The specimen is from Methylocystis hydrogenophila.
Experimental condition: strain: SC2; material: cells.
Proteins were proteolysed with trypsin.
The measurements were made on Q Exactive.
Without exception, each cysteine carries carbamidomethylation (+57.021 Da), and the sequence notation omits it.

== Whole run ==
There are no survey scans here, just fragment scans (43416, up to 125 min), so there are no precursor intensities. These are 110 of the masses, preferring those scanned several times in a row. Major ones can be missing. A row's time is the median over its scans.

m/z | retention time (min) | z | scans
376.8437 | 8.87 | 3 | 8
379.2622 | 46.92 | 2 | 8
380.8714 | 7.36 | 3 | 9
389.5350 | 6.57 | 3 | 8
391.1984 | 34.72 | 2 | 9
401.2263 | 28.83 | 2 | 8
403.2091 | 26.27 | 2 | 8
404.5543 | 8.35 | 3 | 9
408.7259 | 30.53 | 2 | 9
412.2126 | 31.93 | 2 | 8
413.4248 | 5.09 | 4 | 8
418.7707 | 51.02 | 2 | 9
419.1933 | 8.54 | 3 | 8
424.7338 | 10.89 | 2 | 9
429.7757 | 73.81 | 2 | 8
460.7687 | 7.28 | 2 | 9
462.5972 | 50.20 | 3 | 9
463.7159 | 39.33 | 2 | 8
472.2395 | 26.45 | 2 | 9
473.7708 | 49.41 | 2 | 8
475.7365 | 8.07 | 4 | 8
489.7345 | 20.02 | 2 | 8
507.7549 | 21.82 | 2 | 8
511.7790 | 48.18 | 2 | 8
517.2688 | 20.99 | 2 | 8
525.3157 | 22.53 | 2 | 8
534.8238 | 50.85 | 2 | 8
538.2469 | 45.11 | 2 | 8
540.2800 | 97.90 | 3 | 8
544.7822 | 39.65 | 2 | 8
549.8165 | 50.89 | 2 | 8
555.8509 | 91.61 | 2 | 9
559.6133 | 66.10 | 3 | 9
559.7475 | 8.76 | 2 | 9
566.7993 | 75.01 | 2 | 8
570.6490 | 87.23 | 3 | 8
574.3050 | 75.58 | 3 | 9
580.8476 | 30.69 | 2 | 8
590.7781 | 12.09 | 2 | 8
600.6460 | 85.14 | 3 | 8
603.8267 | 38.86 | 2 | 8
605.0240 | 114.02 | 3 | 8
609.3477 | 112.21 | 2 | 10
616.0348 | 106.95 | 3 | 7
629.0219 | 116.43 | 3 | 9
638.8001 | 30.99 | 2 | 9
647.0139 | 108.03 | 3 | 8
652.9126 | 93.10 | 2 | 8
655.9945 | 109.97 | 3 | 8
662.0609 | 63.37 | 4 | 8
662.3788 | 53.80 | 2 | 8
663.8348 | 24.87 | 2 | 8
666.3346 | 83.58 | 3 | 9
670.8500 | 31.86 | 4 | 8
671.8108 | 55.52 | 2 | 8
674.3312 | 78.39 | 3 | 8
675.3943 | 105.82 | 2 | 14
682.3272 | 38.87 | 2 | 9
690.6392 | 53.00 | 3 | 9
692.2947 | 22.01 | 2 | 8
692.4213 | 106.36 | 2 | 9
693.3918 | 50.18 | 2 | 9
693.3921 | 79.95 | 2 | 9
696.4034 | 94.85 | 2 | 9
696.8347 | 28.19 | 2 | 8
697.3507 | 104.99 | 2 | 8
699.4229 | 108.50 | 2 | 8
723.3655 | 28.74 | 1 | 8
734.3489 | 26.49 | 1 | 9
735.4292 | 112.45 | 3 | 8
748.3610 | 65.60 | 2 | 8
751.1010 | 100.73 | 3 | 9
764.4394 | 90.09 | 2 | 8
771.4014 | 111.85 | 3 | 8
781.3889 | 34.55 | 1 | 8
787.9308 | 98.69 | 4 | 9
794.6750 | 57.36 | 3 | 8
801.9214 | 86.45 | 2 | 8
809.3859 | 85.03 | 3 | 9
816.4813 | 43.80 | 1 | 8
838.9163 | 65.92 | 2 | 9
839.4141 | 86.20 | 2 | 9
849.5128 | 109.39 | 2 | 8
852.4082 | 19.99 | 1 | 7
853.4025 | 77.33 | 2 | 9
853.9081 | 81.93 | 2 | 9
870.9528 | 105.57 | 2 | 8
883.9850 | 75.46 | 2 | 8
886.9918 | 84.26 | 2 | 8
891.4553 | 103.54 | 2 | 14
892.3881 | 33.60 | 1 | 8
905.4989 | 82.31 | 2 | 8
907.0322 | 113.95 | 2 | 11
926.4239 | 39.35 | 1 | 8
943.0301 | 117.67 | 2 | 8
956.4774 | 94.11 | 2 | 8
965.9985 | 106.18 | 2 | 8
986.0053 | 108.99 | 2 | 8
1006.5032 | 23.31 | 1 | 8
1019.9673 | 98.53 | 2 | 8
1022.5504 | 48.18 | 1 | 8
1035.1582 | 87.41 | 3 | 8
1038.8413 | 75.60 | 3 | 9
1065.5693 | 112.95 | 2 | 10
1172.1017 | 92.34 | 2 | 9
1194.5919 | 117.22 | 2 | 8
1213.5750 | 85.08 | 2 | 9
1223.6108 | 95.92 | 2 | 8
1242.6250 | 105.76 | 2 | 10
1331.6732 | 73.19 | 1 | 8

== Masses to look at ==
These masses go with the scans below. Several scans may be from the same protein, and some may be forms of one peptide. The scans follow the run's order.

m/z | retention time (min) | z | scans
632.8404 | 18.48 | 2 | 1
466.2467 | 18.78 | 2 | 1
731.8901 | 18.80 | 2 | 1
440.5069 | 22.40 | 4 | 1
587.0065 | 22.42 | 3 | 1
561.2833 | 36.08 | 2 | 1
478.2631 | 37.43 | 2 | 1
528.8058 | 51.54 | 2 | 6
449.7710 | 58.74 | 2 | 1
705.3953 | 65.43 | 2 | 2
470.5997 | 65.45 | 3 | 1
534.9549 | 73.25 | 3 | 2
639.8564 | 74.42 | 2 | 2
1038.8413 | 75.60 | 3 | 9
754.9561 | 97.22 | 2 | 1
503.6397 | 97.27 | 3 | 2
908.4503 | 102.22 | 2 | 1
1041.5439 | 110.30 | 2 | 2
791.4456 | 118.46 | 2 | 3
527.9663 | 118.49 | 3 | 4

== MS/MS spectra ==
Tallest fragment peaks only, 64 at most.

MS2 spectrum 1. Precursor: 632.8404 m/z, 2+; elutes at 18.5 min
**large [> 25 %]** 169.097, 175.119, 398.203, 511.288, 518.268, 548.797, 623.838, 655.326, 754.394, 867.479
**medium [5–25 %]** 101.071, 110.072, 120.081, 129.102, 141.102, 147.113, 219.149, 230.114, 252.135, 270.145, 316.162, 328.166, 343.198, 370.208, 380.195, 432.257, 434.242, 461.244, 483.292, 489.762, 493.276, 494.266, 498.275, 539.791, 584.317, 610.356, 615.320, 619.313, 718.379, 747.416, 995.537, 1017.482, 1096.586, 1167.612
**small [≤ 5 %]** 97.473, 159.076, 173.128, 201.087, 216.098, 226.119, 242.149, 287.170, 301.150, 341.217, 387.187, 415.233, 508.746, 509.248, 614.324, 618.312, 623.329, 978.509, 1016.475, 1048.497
Matched peaks:
ion	m/z
y1	175.119
y4	461.244
y5	518.268
y6	655.326
y6++	328.166
y7	754.394
y8	867.479
y8++	434.242
y9	995.537
y9++	498.275
y10	1096.586
y10++	548.797
y11	1167.612
y11++	584.317
b2	169.097
b3	270.145
b4	398.203
b5	511.288
b6	610.356
b7	747.416
y9-NH3	978.509
y9-NH3++	489.762
y10-H2O++	539.791
b3-H2O	252.135
b4-H2O	380.195
b5-H2O	493.276
b5-NH3	494.266
a2	141.102
a3	242.149
a4	370.208
a5	483.292
prec-H2O++	623.838
internal-GT	159.076
internal-GGT	216.098
internal-TQ	230.114
internal-ATQ	301.150
internal-QLV	341.217
internal-TQL	343.198
imm(Q)	101.071
imm(H)	110.072
Ranked matches:
- PATQLVHGGTQR [confident, 99%]

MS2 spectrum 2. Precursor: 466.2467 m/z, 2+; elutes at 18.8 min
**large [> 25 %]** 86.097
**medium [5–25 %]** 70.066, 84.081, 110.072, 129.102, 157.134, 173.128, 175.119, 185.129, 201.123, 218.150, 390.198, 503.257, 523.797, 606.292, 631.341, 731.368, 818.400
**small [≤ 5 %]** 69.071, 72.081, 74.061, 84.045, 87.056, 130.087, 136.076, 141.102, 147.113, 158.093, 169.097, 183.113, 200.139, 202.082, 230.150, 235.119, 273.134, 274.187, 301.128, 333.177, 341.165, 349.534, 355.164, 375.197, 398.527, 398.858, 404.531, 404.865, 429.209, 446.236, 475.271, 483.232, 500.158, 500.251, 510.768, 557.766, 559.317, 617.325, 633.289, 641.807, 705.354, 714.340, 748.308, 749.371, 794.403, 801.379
Matched peaks:
ion	m/z
y1	147.113
y2	218.150
y3	333.177
y4	390.198
y6	617.325
y7	731.368
y8	818.400
b2	201.123
b4	429.209
b7	714.340
y1-H2O	129.102
y1-NH3	130.087
y2-H2O	200.139
y8-NH3	801.379
b2-H2O	183.113
a2	173.128
internal-SN	202.082
imm(K-NH3)	84.081
imm(L/I)	86.097
imm(N)	87.056
Ranked matches:
- ISNNLGDAK [confident, 99%]

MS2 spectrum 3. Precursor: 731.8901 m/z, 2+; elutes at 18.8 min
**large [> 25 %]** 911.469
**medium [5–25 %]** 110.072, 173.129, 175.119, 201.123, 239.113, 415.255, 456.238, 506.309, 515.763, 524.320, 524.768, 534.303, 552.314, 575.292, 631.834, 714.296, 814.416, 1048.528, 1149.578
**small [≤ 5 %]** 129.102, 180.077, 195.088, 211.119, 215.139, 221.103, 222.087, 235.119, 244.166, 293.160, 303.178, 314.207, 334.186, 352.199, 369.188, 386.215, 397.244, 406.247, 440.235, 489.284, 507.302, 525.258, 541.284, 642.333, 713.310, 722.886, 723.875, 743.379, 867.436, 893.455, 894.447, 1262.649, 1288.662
Matched peaks:
ion	m/z
y1	175.119
y2	303.178
y3	440.235
y4	541.284
y5	642.333
y6	743.379
y7	814.416
y8	911.469
y8++	456.238
y9	1048.528
y9++	524.768
y10	1149.578
y10++	575.292
y11	1262.649
y11++	631.834
b2	201.123
b3	314.207
b4	415.255
b5	552.314
b12	1288.662
y8-H2O	893.455
y8-NH3	894.447
y9-H2O++	515.763
b4-H2O	397.244
b5-H2O	534.303
a2	173.129
a5	524.320
prec-H2O++	722.886
internal-TH-CO	211.119
internal-IT	215.139
internal-TH-H2O	221.103
internal-HP	235.119
internal-TH	239.113
internal-ITH-H2O	334.186
internal-ITH	352.199
imm(H)	110.072
Ranked matches:
- SLITHPATTTHQR [confident, 99%]

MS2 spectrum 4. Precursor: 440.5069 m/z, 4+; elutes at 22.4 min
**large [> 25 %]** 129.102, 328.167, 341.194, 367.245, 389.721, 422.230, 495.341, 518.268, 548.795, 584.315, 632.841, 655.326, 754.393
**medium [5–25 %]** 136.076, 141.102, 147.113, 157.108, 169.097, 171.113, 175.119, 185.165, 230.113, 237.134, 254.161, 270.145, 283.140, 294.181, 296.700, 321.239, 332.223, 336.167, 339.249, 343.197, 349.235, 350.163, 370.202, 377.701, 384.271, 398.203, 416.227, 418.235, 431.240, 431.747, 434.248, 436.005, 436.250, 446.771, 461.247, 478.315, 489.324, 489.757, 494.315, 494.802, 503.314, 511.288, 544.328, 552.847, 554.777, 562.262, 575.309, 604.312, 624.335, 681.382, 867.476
Compared with scan 1, the neutral mass is about 494.33 Da heavier. The peaks in common include that scan's y5, y6, y6++, y7, y8, y8++, y10++ and y11++.
Matched peaks:
ion	m/z
y1	175.119
y4	461.247
y5	518.268
y6	655.326
y6++	328.167
y7	754.393
y7++	377.701
y8	867.476
y8++	434.248
y10++	548.795
y11++	584.315
y12++	632.841
y12+++	422.230
b2	254.161
b3	367.245
b4	495.341
b5++	296.700
b8++	446.771
b9++	503.314
b10++	552.847
y1-H2O	157.108
y9-NH3++	489.757
y11-H2O++	575.309
b2-NH3	237.134
b3-H2O	349.235
b4-NH3	478.315
b9-NH3++	494.802
a3	339.249
prec-H2O++++	436.005
prec-NH3++++	436.250
internal-PA-CO	141.102
internal-PA	169.097
internal-TQ	230.113
internal-PAT	270.145
internal-TQL	343.197
internal-PATQ	398.203
internal-PATQL	511.288
Ranked matches:
- RPLKPATQLVHGGTQR [confident, 99%]

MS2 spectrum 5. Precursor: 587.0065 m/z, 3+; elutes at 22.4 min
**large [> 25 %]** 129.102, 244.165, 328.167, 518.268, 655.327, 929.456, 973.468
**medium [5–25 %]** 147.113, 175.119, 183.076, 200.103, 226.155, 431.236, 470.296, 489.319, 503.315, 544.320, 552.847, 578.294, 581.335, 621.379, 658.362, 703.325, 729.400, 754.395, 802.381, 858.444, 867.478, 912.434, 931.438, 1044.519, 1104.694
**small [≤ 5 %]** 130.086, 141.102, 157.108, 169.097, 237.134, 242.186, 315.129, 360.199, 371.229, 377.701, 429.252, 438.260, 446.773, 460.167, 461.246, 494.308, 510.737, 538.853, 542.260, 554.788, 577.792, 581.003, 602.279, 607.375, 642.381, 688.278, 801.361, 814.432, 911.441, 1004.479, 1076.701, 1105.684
The same neutral mass as scan 4, at another charge and at about the same time. The peaks in common include that scan's y1, y4, y5, y6, y6++, y7, y7++ and y8.
Matched peaks:
ion	m/z
y1	175.119
y4	461.246
y5	518.268
y6	655.327
y6++	328.167
y7	754.395
y7++	377.701
y8	867.478
b8++	446.773
b9++	503.315
b10	1104.694
b10++	552.847
b11++	621.379
y1-H2O	157.108
b2-NH3	237.134
b8-NH3++	438.260
b9-H2O++	494.308
a10	1076.701
prec-H2O+++	581.003
prec-NH3+++	581.335
Ranked matches:
- RPLKPATQLVHGGTQR [fairly confident, 90%]
Probably co-isolated: AQDEANLANAR (2+), giving b2 200.103, b3 315.129, y3 360.199, y4 431.236, y5 544.320, y6 658.362, y7 729.400, y8 858.444, y9 973.468

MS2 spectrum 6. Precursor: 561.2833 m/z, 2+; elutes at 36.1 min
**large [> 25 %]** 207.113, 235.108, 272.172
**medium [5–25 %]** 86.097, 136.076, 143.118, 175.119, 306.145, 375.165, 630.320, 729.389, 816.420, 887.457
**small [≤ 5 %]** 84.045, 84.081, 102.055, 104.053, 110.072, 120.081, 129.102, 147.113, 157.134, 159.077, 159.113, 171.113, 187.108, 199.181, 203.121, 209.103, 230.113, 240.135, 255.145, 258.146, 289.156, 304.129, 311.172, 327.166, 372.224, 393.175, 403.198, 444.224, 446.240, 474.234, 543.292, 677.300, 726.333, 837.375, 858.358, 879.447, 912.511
Matched peaks:
ion	m/z
y1	175.119
y2	272.172
y4	444.224
y5	543.292
y6	630.320
y7	729.389
y8	816.420
y9	887.457
b2	235.108
b3	306.145
b4	393.175
y2-NH3	255.145
b4-H2O	375.165
b5-H2O	474.234
a2	207.113
internal-AS	159.077
internal-SV-CO	159.113
internal-SV	187.108
internal-ASV-H2O	240.135
internal-ASV	258.146
imm(Y)	136.076
Ranked matches:
- AYASVSVGDPR [confident, 99%]

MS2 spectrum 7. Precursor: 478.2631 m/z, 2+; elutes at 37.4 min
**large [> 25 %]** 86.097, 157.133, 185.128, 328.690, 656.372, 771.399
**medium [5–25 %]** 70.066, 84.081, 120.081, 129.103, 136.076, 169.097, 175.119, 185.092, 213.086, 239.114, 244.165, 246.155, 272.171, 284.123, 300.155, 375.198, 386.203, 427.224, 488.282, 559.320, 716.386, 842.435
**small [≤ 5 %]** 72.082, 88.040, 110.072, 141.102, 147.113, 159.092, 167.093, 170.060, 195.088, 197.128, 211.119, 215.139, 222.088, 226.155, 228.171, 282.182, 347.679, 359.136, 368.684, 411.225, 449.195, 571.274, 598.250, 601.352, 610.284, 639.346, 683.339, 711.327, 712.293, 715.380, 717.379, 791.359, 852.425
Matched peaks:
ion	m/z
y1	175.119
y2	246.155
y3	375.198
y4	488.282
y5	559.320
y6	656.372
y6++	328.690
y7	771.399
y7++	386.203
y8	842.435
b2	185.128
b3	300.155
y6-NH3	639.346
a2	157.133
internal-PA-CO	141.102
internal-PA	169.097
internal-DP-CO	185.092
internal-DP	213.086
internal-PAL	282.182
internal-ADP	284.123
internal-PALE	411.225
imm(P)	70.066
imm(L/I)	86.097
imm(D)	88.040
Ranked matches:
- LADPALEAR [confident, 99%]

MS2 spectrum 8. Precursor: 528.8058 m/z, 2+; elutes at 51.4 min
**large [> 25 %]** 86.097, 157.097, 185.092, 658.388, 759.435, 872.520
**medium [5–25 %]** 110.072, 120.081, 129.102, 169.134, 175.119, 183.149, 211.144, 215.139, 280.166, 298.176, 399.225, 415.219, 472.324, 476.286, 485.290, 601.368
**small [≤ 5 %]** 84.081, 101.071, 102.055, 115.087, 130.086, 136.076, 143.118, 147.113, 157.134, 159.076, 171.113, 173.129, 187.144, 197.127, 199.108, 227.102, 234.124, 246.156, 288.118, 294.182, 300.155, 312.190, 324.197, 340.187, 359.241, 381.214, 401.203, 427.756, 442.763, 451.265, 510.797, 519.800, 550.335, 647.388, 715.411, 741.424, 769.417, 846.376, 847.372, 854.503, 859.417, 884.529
Matched peaks:
ion	m/z
y1	175.119
y2	246.156
y3	359.241
y4	472.324
y5	601.368
y6	658.388
y7	759.435
y8	872.520
y9++	485.290
b2	185.092
b3	298.176
b4	399.225
y7-H2O	741.424
y8-H2O	854.503
y8-H2O++	427.756
y9-H2O++	476.286
b3-H2O	280.166
b4-H2O	381.214
a2	157.097
prec-H2O++	519.800
internal-TG	159.076
internal-PI-CO	183.149
internal-IT-CO	187.144
internal-IT-H2O	197.127
internal-PI	211.144
internal-IT	215.139
internal-TGQ[Deamidated]	288.118
internal-PIT-H2O	294.182
internal-GQ[Deamidated]I	300.155
internal-PIT	312.190
internal-ITGQ[Deamidated]	401.203
imm(L/I)	86.097
Ranked matches:
- SPITGQ[Deamidated]IIAR [confident, 99%]

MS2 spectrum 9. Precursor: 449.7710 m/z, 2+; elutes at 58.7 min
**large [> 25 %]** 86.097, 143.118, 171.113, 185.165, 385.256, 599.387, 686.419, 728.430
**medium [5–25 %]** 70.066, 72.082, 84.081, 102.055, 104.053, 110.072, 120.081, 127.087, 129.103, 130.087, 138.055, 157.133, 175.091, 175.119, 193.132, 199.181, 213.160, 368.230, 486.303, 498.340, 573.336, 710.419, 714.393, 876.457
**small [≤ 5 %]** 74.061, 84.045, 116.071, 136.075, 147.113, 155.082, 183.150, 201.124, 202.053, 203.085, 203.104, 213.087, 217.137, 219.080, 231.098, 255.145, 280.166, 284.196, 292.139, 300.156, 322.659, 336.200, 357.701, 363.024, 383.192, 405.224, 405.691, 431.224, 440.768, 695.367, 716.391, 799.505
Matched peaks:
ion	m/z
y1	175.119
y3	385.256
y4	498.340
y5	599.387
y6	728.430
b2	171.113
b3	300.156
y3-NH3	368.230
y6-H2O	710.419
b4-H2O	383.192
a2	143.118
prec-H2O++	440.768
internal-ET-CO	203.104
internal-ET-H2O	213.087
internal-ET	231.098
imm(P)	70.066
imm(T)	74.061
imm(E-H2O)	84.045
imm(L/I)	86.097
imm(E)	102.055
Ranked matches:
- GLETLPLR [confident, 99%]

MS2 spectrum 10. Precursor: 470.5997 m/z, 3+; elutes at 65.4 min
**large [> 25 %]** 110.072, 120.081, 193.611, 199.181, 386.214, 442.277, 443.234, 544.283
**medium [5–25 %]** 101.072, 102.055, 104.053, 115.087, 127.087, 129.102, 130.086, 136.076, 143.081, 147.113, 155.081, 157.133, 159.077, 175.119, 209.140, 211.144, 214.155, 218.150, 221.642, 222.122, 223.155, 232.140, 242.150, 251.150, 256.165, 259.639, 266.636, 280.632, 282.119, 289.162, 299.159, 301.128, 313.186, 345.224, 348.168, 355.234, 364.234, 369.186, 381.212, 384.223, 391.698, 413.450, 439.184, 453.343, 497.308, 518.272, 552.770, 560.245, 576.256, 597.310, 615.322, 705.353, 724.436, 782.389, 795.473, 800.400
Matched peaks:
ion	m/z
y1	175.119
y2	232.140
y3	289.162
y4	386.214
y4++	193.611
y5	443.234
y5++	222.122
y6	544.283
y7	615.322
y10	800.400
b2	143.081
b3	256.165
b4	384.223
b5	497.308
b8	724.436
b9	795.473
y4-NH3	369.186
y7-H2O	597.310
y7-H2O++	299.159
y10-H2O	782.389
y10-H2O++	391.698
a2	115.087
internal-GP-CO	127.087
internal-GP	155.081
internal-TG	159.077
internal-LQ-CO	214.155
internal-LQ	242.150
internal-ALQ	313.186
internal-LQL	355.234
imm(Q)	101.072
Ranked matches:
- AALQLLGGAATGPGGR [confident, 99%]
Probably co-isolated: SGHFFFNEPIGR (3+), giving b3 282.119, y3 345.224, y4 442.277, b5 576.256

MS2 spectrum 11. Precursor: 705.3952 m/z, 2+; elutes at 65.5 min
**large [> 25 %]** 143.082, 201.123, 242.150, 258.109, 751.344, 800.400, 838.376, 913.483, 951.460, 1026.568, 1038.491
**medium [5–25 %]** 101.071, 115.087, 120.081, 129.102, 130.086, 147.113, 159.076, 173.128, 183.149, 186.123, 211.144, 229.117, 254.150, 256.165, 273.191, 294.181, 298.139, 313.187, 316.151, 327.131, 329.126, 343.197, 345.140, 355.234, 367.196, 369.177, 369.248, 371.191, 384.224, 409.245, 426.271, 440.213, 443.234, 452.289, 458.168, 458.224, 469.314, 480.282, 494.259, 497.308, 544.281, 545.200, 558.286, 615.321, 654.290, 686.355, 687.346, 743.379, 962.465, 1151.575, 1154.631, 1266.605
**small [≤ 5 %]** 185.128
Same neutral mass as scan 10, at another charge and at about the same time. Shared peaks include scan 10's b2, b3, b4, b5, y5, y6, y7 and y10.
Matched peaks:
ion	m/z
y5	443.234
y6	544.281
y7	615.321
y8	686.355
y9	743.379
y10	800.400
y11	913.483
y12	1026.568
y13	1154.631
b2	143.082
b3	256.165
b4	384.224
b5	497.308
b4-NH3	367.196
b5-NH3	480.282
a2	115.087
a5	469.314
internal-ALQ	313.187
internal-LQL	355.234
internal-ALQL	426.271
imm(Q)	101.071
Ranked matches:
- AALQLLGGAATGPGGR [confident, 99%]

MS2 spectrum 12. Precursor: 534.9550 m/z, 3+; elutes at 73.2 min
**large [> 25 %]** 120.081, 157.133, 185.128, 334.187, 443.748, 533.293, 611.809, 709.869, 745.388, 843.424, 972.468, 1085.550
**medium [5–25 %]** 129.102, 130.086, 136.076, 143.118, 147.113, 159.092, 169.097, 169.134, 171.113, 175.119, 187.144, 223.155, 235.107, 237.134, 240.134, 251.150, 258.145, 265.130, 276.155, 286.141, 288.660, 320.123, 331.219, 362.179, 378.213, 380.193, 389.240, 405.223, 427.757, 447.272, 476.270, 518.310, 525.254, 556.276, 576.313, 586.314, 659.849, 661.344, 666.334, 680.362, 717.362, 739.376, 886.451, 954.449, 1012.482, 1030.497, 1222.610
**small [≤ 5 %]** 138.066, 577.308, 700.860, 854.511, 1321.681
Matched peaks:
ion	m/z
y1	147.113
y2	276.155
y3	389.240
y4	476.270
y5	533.293
y6	680.362
y7	843.424
y8	972.468
y9	1085.550
y10	1222.610
y10++	611.809
y11	1321.681
y11++	661.344
y12++	709.869
y13++	745.388
b2	185.128
b5	518.310
y1-H2O	129.102
y1-NH3	130.086
y2-H2O	258.145
y8-H2O	954.449
y12-H2O++	700.860
a2	157.133
internal-AP	169.097
internal-HL-CO	223.155
internal-VH	237.134
internal-HL	251.150
internal-PVH	334.187
internal-HLE	380.193
internal-APVH	405.223
internal-PVHL	447.272
internal-PVHLE	576.313
internal-PVHLEY	739.376
imm(F)	120.081
imm(Y)	136.076
Ranked matches:
- IAPVHLEYFGSIEK [confident, 99%]

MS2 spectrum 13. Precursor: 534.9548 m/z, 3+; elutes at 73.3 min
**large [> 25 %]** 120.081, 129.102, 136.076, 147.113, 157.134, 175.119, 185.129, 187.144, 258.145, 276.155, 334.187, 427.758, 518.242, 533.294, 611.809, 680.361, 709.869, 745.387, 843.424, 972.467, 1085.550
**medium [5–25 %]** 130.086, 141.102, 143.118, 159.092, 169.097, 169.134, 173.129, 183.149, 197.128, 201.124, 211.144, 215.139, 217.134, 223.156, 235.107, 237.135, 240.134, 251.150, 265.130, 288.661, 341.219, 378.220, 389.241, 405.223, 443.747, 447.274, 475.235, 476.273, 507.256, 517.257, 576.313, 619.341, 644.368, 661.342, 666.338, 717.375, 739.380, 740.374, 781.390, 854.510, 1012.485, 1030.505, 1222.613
The same precursor as scan 12 and at about the same time. The peaks in common include scan 12's y7, y8, y9, y10, y10++, y11++, y12++ and y13++.
Matched peaks:
ion	m/z
y1	147.113
y2	276.155
y3	389.241
y4	476.273
y5	533.294
y6	680.361
y7	843.424
y8	972.467
y9	1085.550
y10	1222.613
y10++	611.809
y11++	661.342
y12++	709.869
y13++	745.387
b2	185.129
y1-H2O	129.102
y1-NH3	130.086
y2-H2O	258.145
a2	157.134
internal-AP-CO	141.102
internal-AP	169.097
internal-PV-CO	169.134
internal-SI-CO	173.129
internal-PV	197.128
internal-SI	201.124
internal-HL-CO	223.156
internal-VH	237.135
internal-HL	251.150
internal-PVH	334.187
internal-APVH	405.223
internal-PVHL	447.274
internal-PVHLE	576.313
internal-PVHLEY	739.380
imm(F)	120.081
imm(Y)	136.076
Ranked matches:
- IAPVHLEYFGSIEK [confident, 99%]

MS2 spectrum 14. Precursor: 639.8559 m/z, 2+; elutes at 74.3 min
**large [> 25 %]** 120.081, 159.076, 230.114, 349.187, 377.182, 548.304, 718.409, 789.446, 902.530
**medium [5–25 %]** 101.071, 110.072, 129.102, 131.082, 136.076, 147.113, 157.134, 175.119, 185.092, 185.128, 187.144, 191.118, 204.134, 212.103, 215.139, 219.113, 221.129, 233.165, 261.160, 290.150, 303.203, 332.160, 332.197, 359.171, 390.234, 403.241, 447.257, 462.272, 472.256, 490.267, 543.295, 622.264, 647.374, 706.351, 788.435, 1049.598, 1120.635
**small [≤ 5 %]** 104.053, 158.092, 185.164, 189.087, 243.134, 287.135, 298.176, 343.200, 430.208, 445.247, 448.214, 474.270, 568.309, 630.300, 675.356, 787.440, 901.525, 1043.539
Matched peaks:
ion	m/z
y1	147.113
y2	204.134
y3	303.203
y4	390.234
y5	447.257
y6	548.304
y7	647.374
y8	718.409
y9	789.446
y10	902.530
y11	1049.598
y12	1120.635
b2	159.076
b3	230.114
b4	377.182
b5	490.267
y1-H2O	129.102
b3-H2O	212.103
b4-H2O	359.171
b5-H2O	472.256
b6-H2O	543.295
a2	131.082
a4	349.187
a5	462.272
internal-IA-CO	157.134
internal-IA	185.128
internal-AF-CO	191.118
internal-AF	219.113
internal-FI-CO	233.165
internal-FI	261.160
internal-AAF	290.150
internal-AFI	332.197
internal-AAVT	343.200
imm(F)	120.081
Ranked matches:
- SAAFIAAVTGSVGK [confident, 99%]

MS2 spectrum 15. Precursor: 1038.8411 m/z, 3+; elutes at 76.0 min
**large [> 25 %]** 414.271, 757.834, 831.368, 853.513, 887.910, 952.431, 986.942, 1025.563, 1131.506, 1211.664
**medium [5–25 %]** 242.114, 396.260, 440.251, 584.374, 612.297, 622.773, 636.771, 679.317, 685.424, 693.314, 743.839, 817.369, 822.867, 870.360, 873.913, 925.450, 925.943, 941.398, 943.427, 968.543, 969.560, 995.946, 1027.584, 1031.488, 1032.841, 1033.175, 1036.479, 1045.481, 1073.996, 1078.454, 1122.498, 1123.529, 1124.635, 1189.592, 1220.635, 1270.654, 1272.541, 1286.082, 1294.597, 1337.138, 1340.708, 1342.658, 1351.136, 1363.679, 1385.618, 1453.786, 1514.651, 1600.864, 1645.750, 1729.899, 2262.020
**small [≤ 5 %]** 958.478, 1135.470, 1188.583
Matched peaks: no ion series assigned
Ranked matches: unidentified

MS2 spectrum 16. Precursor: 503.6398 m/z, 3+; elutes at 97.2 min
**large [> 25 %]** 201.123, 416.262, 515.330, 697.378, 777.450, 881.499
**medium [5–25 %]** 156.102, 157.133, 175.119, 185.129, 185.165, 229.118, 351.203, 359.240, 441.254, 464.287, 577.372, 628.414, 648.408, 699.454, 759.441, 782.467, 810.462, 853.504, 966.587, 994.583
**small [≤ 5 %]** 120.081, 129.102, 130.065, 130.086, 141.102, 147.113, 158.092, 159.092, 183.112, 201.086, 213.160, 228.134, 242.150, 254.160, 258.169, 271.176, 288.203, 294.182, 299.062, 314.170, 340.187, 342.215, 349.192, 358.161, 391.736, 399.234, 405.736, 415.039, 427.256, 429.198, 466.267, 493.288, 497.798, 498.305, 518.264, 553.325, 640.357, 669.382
Matched peaks:
ion	m/z
y1	175.119
y2	288.203
y3	359.240
y4	416.262
y5	515.330
y5++	258.169
y6	628.414
y7	699.454
b2	254.160
b4	553.325
b5	640.357
b6	697.378
b6++	349.192
b7	810.462
b7++	405.736
b8	881.499
b8++	441.254
b9	994.583
b9++	497.798
y1-NH3	158.092
y2-NH3	271.176
y3-NH3	342.215
y4-NH3	399.234
y5-NH3	498.305
b6-H2O++	340.187
a6	669.382
a7	782.467
a8	853.504
a9	966.587
internal-LA-CO	157.133
internal-LA	185.129
internal-LV-CO	185.165
internal-LV	213.160
internal-VGA	228.134
internal-GLA	242.150
imm(W)	159.092
Ranked matches:
- RPLWSGLALVGALR [confident, 99%]
Probably co-isolated: DIEALLGFK (2+), giving y1 147.113, b2 229.118, y2 294.182, y3 351.203, b3 358.161, b4 429.198, y4 464.287, y5 577.372, y6 648.408, y7 777.450

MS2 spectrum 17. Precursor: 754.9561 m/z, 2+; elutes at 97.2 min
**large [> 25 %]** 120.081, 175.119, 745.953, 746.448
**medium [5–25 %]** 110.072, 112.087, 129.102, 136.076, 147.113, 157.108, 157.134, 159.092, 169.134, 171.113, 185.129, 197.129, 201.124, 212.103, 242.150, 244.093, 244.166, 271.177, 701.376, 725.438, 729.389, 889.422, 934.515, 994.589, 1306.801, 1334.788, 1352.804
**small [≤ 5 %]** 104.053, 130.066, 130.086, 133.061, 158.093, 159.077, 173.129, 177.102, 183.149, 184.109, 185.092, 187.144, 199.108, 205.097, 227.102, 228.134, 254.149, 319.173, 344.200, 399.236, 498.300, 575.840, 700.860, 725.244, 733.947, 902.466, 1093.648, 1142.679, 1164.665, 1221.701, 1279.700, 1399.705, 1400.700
Matched peaks:
ion	m/z
y1	175.119
y11	1142.679
y13	1352.804
b9	994.589
b10	1093.648
b11++	575.840
b12	1221.701
b13	1334.788
y1-H2O	157.108
y1-NH3	158.093
y2-NH3	271.177
y4-NH3	399.236
y5-NH3	498.300
a13	1306.801
prec-H2O++	745.953
prec-NH3++	746.448
internal-LA-CO	157.134
internal-GL	171.113
internal-LA	185.129
internal-VGA	228.134
internal-GLA	242.150
imm(R-NH3)	112.087
imm(W)	159.092
Ranked matches:
- RPLWSGLALVGALR [confident, 99%]

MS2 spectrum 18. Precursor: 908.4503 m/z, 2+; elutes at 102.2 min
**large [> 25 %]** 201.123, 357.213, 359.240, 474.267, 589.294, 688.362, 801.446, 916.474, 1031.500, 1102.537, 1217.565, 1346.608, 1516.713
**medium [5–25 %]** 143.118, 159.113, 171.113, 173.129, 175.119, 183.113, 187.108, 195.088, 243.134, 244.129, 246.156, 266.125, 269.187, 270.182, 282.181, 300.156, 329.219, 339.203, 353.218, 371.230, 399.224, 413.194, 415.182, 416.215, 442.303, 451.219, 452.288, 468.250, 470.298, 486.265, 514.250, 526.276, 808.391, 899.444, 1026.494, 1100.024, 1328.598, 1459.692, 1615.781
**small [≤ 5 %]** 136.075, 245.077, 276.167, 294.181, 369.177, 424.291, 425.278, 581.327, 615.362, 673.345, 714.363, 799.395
Matched peaks:
ion	m/z
y1	175.119
y2	246.156
y3	359.240
y4	474.267
y5	589.294
y6	688.362
y7	801.446
y8	916.474
y9	1031.500
y10	1102.537
y11	1217.565
y12	1346.608
y13	1459.692
y14	1516.713
y15	1615.781
y15++	808.391
b2	201.123
b4	357.213
b5	470.298
b7	714.363
y12-H2O	1328.598
y15-H2O++	799.395
b2-H2O	183.113
b3-H2O	282.181
b4-H2O	339.203
b5-H2O	452.288
b6-H2O	581.327
a2	173.129
a4	329.219
a5	442.303
prec-H2O++	899.444
internal-GL-CO	143.118
internal-SV-CO	159.113
internal-GL	171.113
internal-SV	187.108
internal-LE	243.134
internal-SVG	244.129
internal-ED	245.077
internal-VGL	270.182
internal-GLE	300.156
internal-VGLE	399.224
internal-GLED	415.182
Ranked matches:
- LSVGLEDADDLVDDLAR [confident, 99%]

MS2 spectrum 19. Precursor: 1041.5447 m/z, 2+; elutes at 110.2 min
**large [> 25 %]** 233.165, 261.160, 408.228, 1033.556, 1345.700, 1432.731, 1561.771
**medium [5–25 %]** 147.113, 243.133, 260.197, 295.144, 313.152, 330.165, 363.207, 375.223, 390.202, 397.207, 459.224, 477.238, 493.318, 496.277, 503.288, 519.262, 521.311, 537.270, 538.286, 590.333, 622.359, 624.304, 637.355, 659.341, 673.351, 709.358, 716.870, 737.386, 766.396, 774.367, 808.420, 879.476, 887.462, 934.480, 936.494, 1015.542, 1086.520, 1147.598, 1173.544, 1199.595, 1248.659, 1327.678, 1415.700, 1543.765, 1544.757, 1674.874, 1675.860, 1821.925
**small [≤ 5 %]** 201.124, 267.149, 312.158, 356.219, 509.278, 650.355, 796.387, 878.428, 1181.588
Matched peaks:
ion	m/z
y1	147.113
y2	260.197
y3	375.223
y4	538.286
y5	637.355
y6	766.396
y7	879.476
y8	936.494
y9	1033.556
y10	1147.598
y12	1345.700
y12++	673.351
y13	1432.731
y13++	716.870
y14	1561.771
y16	1821.925
b2	261.160
b3	408.228
b4	521.311
b5	650.355
b6	737.386
y9-H2O	1015.542
y12-H2O	1327.678
y13-NH3	1415.700
y14-H2O	1543.765
y14-NH3	1544.757
a2	233.165
a4	493.318
a5	622.359
internal-LE	243.133
internal-FF-CO	267.149
internal-FF	295.144
internal-LES-H2O	312.158
internal-PTN	313.152
internal-LES	330.165
internal-FLE	390.202
internal-PGLE	397.207
internal-FLES	477.238
internal-PGLEV	496.277
internal-FFLE	537.270
internal-PGLEVY	659.341
Ranked matches:
- LFFLESPTNPGLEVYDLK [confident, 99%]

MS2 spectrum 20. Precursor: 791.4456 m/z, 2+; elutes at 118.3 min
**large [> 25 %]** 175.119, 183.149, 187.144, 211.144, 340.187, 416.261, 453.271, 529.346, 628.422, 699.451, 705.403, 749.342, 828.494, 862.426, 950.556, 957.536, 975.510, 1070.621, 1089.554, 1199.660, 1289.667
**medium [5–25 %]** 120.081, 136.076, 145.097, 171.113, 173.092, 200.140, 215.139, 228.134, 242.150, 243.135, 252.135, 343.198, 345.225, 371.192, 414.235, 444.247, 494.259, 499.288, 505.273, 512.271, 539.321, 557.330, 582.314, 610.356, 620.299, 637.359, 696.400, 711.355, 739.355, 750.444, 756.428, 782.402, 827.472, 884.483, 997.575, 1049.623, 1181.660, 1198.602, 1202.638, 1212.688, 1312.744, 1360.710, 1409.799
Matched peaks:
ion	m/z
y1	175.119
y3	345.225
y4	416.261
y5	529.346
y7	699.451
y8	828.494
y9	957.536
y10	1070.621
y11	1199.660
y12	1312.744
y13	1409.799
y13++	705.403
b2	173.092
b5	512.271
y11-H2O	1181.660
y13-H2O++	696.400
b3-H2O	252.135
b5-H2O	494.259
a2	145.097
a3	242.150
internal-AV	171.113
internal-PL-CO	183.149
internal-PL	211.144
internal-LE-CO	215.139
internal-LE	243.135
internal-PLE	340.187
internal-PLEL	453.271
internal-PLELE	582.314
internal-PLELEE	711.355
Ranked matches:
- ATPLELEEAVLAAVR [confident, 99%]

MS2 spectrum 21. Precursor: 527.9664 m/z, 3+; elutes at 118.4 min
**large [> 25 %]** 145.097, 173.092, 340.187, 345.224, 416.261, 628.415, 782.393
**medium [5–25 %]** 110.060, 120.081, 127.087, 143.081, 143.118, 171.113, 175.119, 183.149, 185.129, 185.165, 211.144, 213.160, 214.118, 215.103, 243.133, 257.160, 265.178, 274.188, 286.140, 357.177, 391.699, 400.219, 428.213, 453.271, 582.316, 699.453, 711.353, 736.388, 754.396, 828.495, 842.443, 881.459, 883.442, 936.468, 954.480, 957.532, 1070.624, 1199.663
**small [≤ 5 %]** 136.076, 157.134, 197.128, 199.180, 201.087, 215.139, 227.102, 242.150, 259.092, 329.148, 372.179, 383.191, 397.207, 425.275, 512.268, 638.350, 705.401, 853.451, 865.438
Same neutral mass as scan 20, at another charge and at about the same time. Shared peaks include that scan's y3, y4, y7, y8, y9, y10, y11 and y13++.
Matched peaks:
ion	m/z
y1	175.119
y2	274.188
y3	345.224
y4	416.261
y5++	265.178
y6	628.415
y7	699.453
y8	828.495
y9	957.532
y10	1070.624
y11	1199.663
y13++	705.401
b2	173.092
b5	512.268
b7	754.396
b8	883.442
b9	954.480
y2-NH3	257.160
b7-H2O	736.388
b8-H2O	865.438
b9-H2O	936.468
a2	145.097
a3	242.150
internal-AA	143.081
internal-AV-CO	143.118
internal-LA-CO	157.134
internal-AV	171.113
internal-PL-CO	183.149
internal-LA	185.129
internal-VL-CO	185.165
internal-EA	201.087
internal-PL	211.144
internal-VL	213.160
internal-LE-CO	215.139
internal-LE	243.133
internal-EE	259.092
internal-PLE	340.187
internal-ELE	372.179
internal-PLEL	453.271
internal-PLELE	582.316
internal-PLELEE	711.353
Ranked matches:
- ATPLELEEAVLAAVR [confident, 99%]

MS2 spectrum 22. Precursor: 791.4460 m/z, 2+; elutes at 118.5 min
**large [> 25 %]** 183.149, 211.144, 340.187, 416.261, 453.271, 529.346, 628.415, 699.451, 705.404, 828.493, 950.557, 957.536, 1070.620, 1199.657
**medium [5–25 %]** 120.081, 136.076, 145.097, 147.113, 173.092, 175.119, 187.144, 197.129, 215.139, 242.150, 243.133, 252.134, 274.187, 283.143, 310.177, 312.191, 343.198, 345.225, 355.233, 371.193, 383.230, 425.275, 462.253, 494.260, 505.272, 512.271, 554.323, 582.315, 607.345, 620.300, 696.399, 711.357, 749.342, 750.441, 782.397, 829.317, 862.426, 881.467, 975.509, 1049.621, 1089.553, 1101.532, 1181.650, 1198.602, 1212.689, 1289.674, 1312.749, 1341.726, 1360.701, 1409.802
Same neutral mass as scan 21, in a different charge state and at about the same time. The peaks in common include scan 21's y4, y6, y7, y8, y9, y10, y11 and y13++.
Matched peaks:
ion	m/z
y1	175.119
y2	274.187
y3	345.225
y4	416.261
y5	529.346
y6	628.415
y7	699.451
y8	828.493
y9	957.536
y10	1070.620
y11	1199.657
y12	1312.749
y13	1409.802
y13++	705.404
b2	173.092
b4	383.230
b5	512.271
y11-H2O	1181.650
y13-H2O++	696.399
b3-H2O	252.134
b5-H2O	494.260
b6-H2O	607.345
a2	145.097
a3	242.150
a4	355.233
internal-PL-CO	183.149
internal-PL	211.144
internal-LE-CO	215.139
internal-LE	243.133
internal-TPL	312.191
internal-PLE	340.187
internal-PLEL	453.271
internal-PLELE	582.315
internal-PLELEE	711.357
Ranked matches:
- ATPLELEEAVLAAVR [confident, 99%]

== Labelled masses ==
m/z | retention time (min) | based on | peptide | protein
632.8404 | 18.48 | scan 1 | PATQLVHGGTQR | metZ
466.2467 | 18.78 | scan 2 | ISNNLGDAK | metZ
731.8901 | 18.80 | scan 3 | SLITHPATTTHQR | metZ
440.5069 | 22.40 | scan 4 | RPLKPATQLVHGGTQR | metZ
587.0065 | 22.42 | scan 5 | RPLKPATQLVHGGTQR | metZ
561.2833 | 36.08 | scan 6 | AYASVSVGDPR | a variant or close relative of aldehyde dehydrogenase (NAD(+)) (A0ABX6EHR9)
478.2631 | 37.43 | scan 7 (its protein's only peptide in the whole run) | LADPALEAR | Cytochrome c-type biogenesis protein (A0A3G8M5A3) (rests on one peptide)
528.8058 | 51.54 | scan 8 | SPITGQ[Deamidated]IIAR | aldehyde dehydrogenase (NAD(+)) (A0ABX6EHR9)
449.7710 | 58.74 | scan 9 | GLETLPLR | metZ
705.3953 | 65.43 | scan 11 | AALQLLGGAATGPGGR | murF
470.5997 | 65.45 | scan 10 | AALQLLGGAATGPGGR | murF
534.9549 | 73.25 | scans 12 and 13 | IAPVHLEYFGSIEK | murF
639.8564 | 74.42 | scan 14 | SAAFIAAVTGSVGK | murF
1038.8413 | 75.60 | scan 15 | unknown | -
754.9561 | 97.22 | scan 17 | RPLWSGLALVGALR | murF
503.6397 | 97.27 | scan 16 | RPLWSGLALVGALR | murF
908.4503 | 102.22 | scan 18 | LSVGLEDADDLVDDLAR | metZ
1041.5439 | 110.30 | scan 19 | LFFLESPTNPGLEVYDLK | metZ
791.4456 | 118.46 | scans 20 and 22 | ATPLELEEAVLAAVR | murF
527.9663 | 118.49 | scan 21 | ATPLELEEAVLAAVR | murF

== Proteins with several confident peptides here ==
- Scans 1, 2, 3, 4, 5, 9, 18 and 19: 7 peptides of O-succinylhomoserine sulfhydrylase (metZ, A0ABX6EG06, Methylocystis rosea). These scans cover residues 9-24, 155-172, 259-266, 338-359 and 377-393 of its 401 residues.
- Scans 6 and 8: 2 peptides of aldehyde dehydrogenase (NAD(+)) (F7D13_05380, A0ABX6EHR9, Methylocystis rosea) or of its close relatives.
- Scans 10, 11, 12, 13, 14, 16, 17, 20, 21 and 22: 5 peptides of UDP-N-acetylmuramoyl-tripeptide--D-alanyl-D-alanine ligase (murF, A0A3G8M6W2, Methylocystis rosea). These scans cover residues 4-17, 106-119, 192-205, 353-368 and 426-440 of its 472 residues.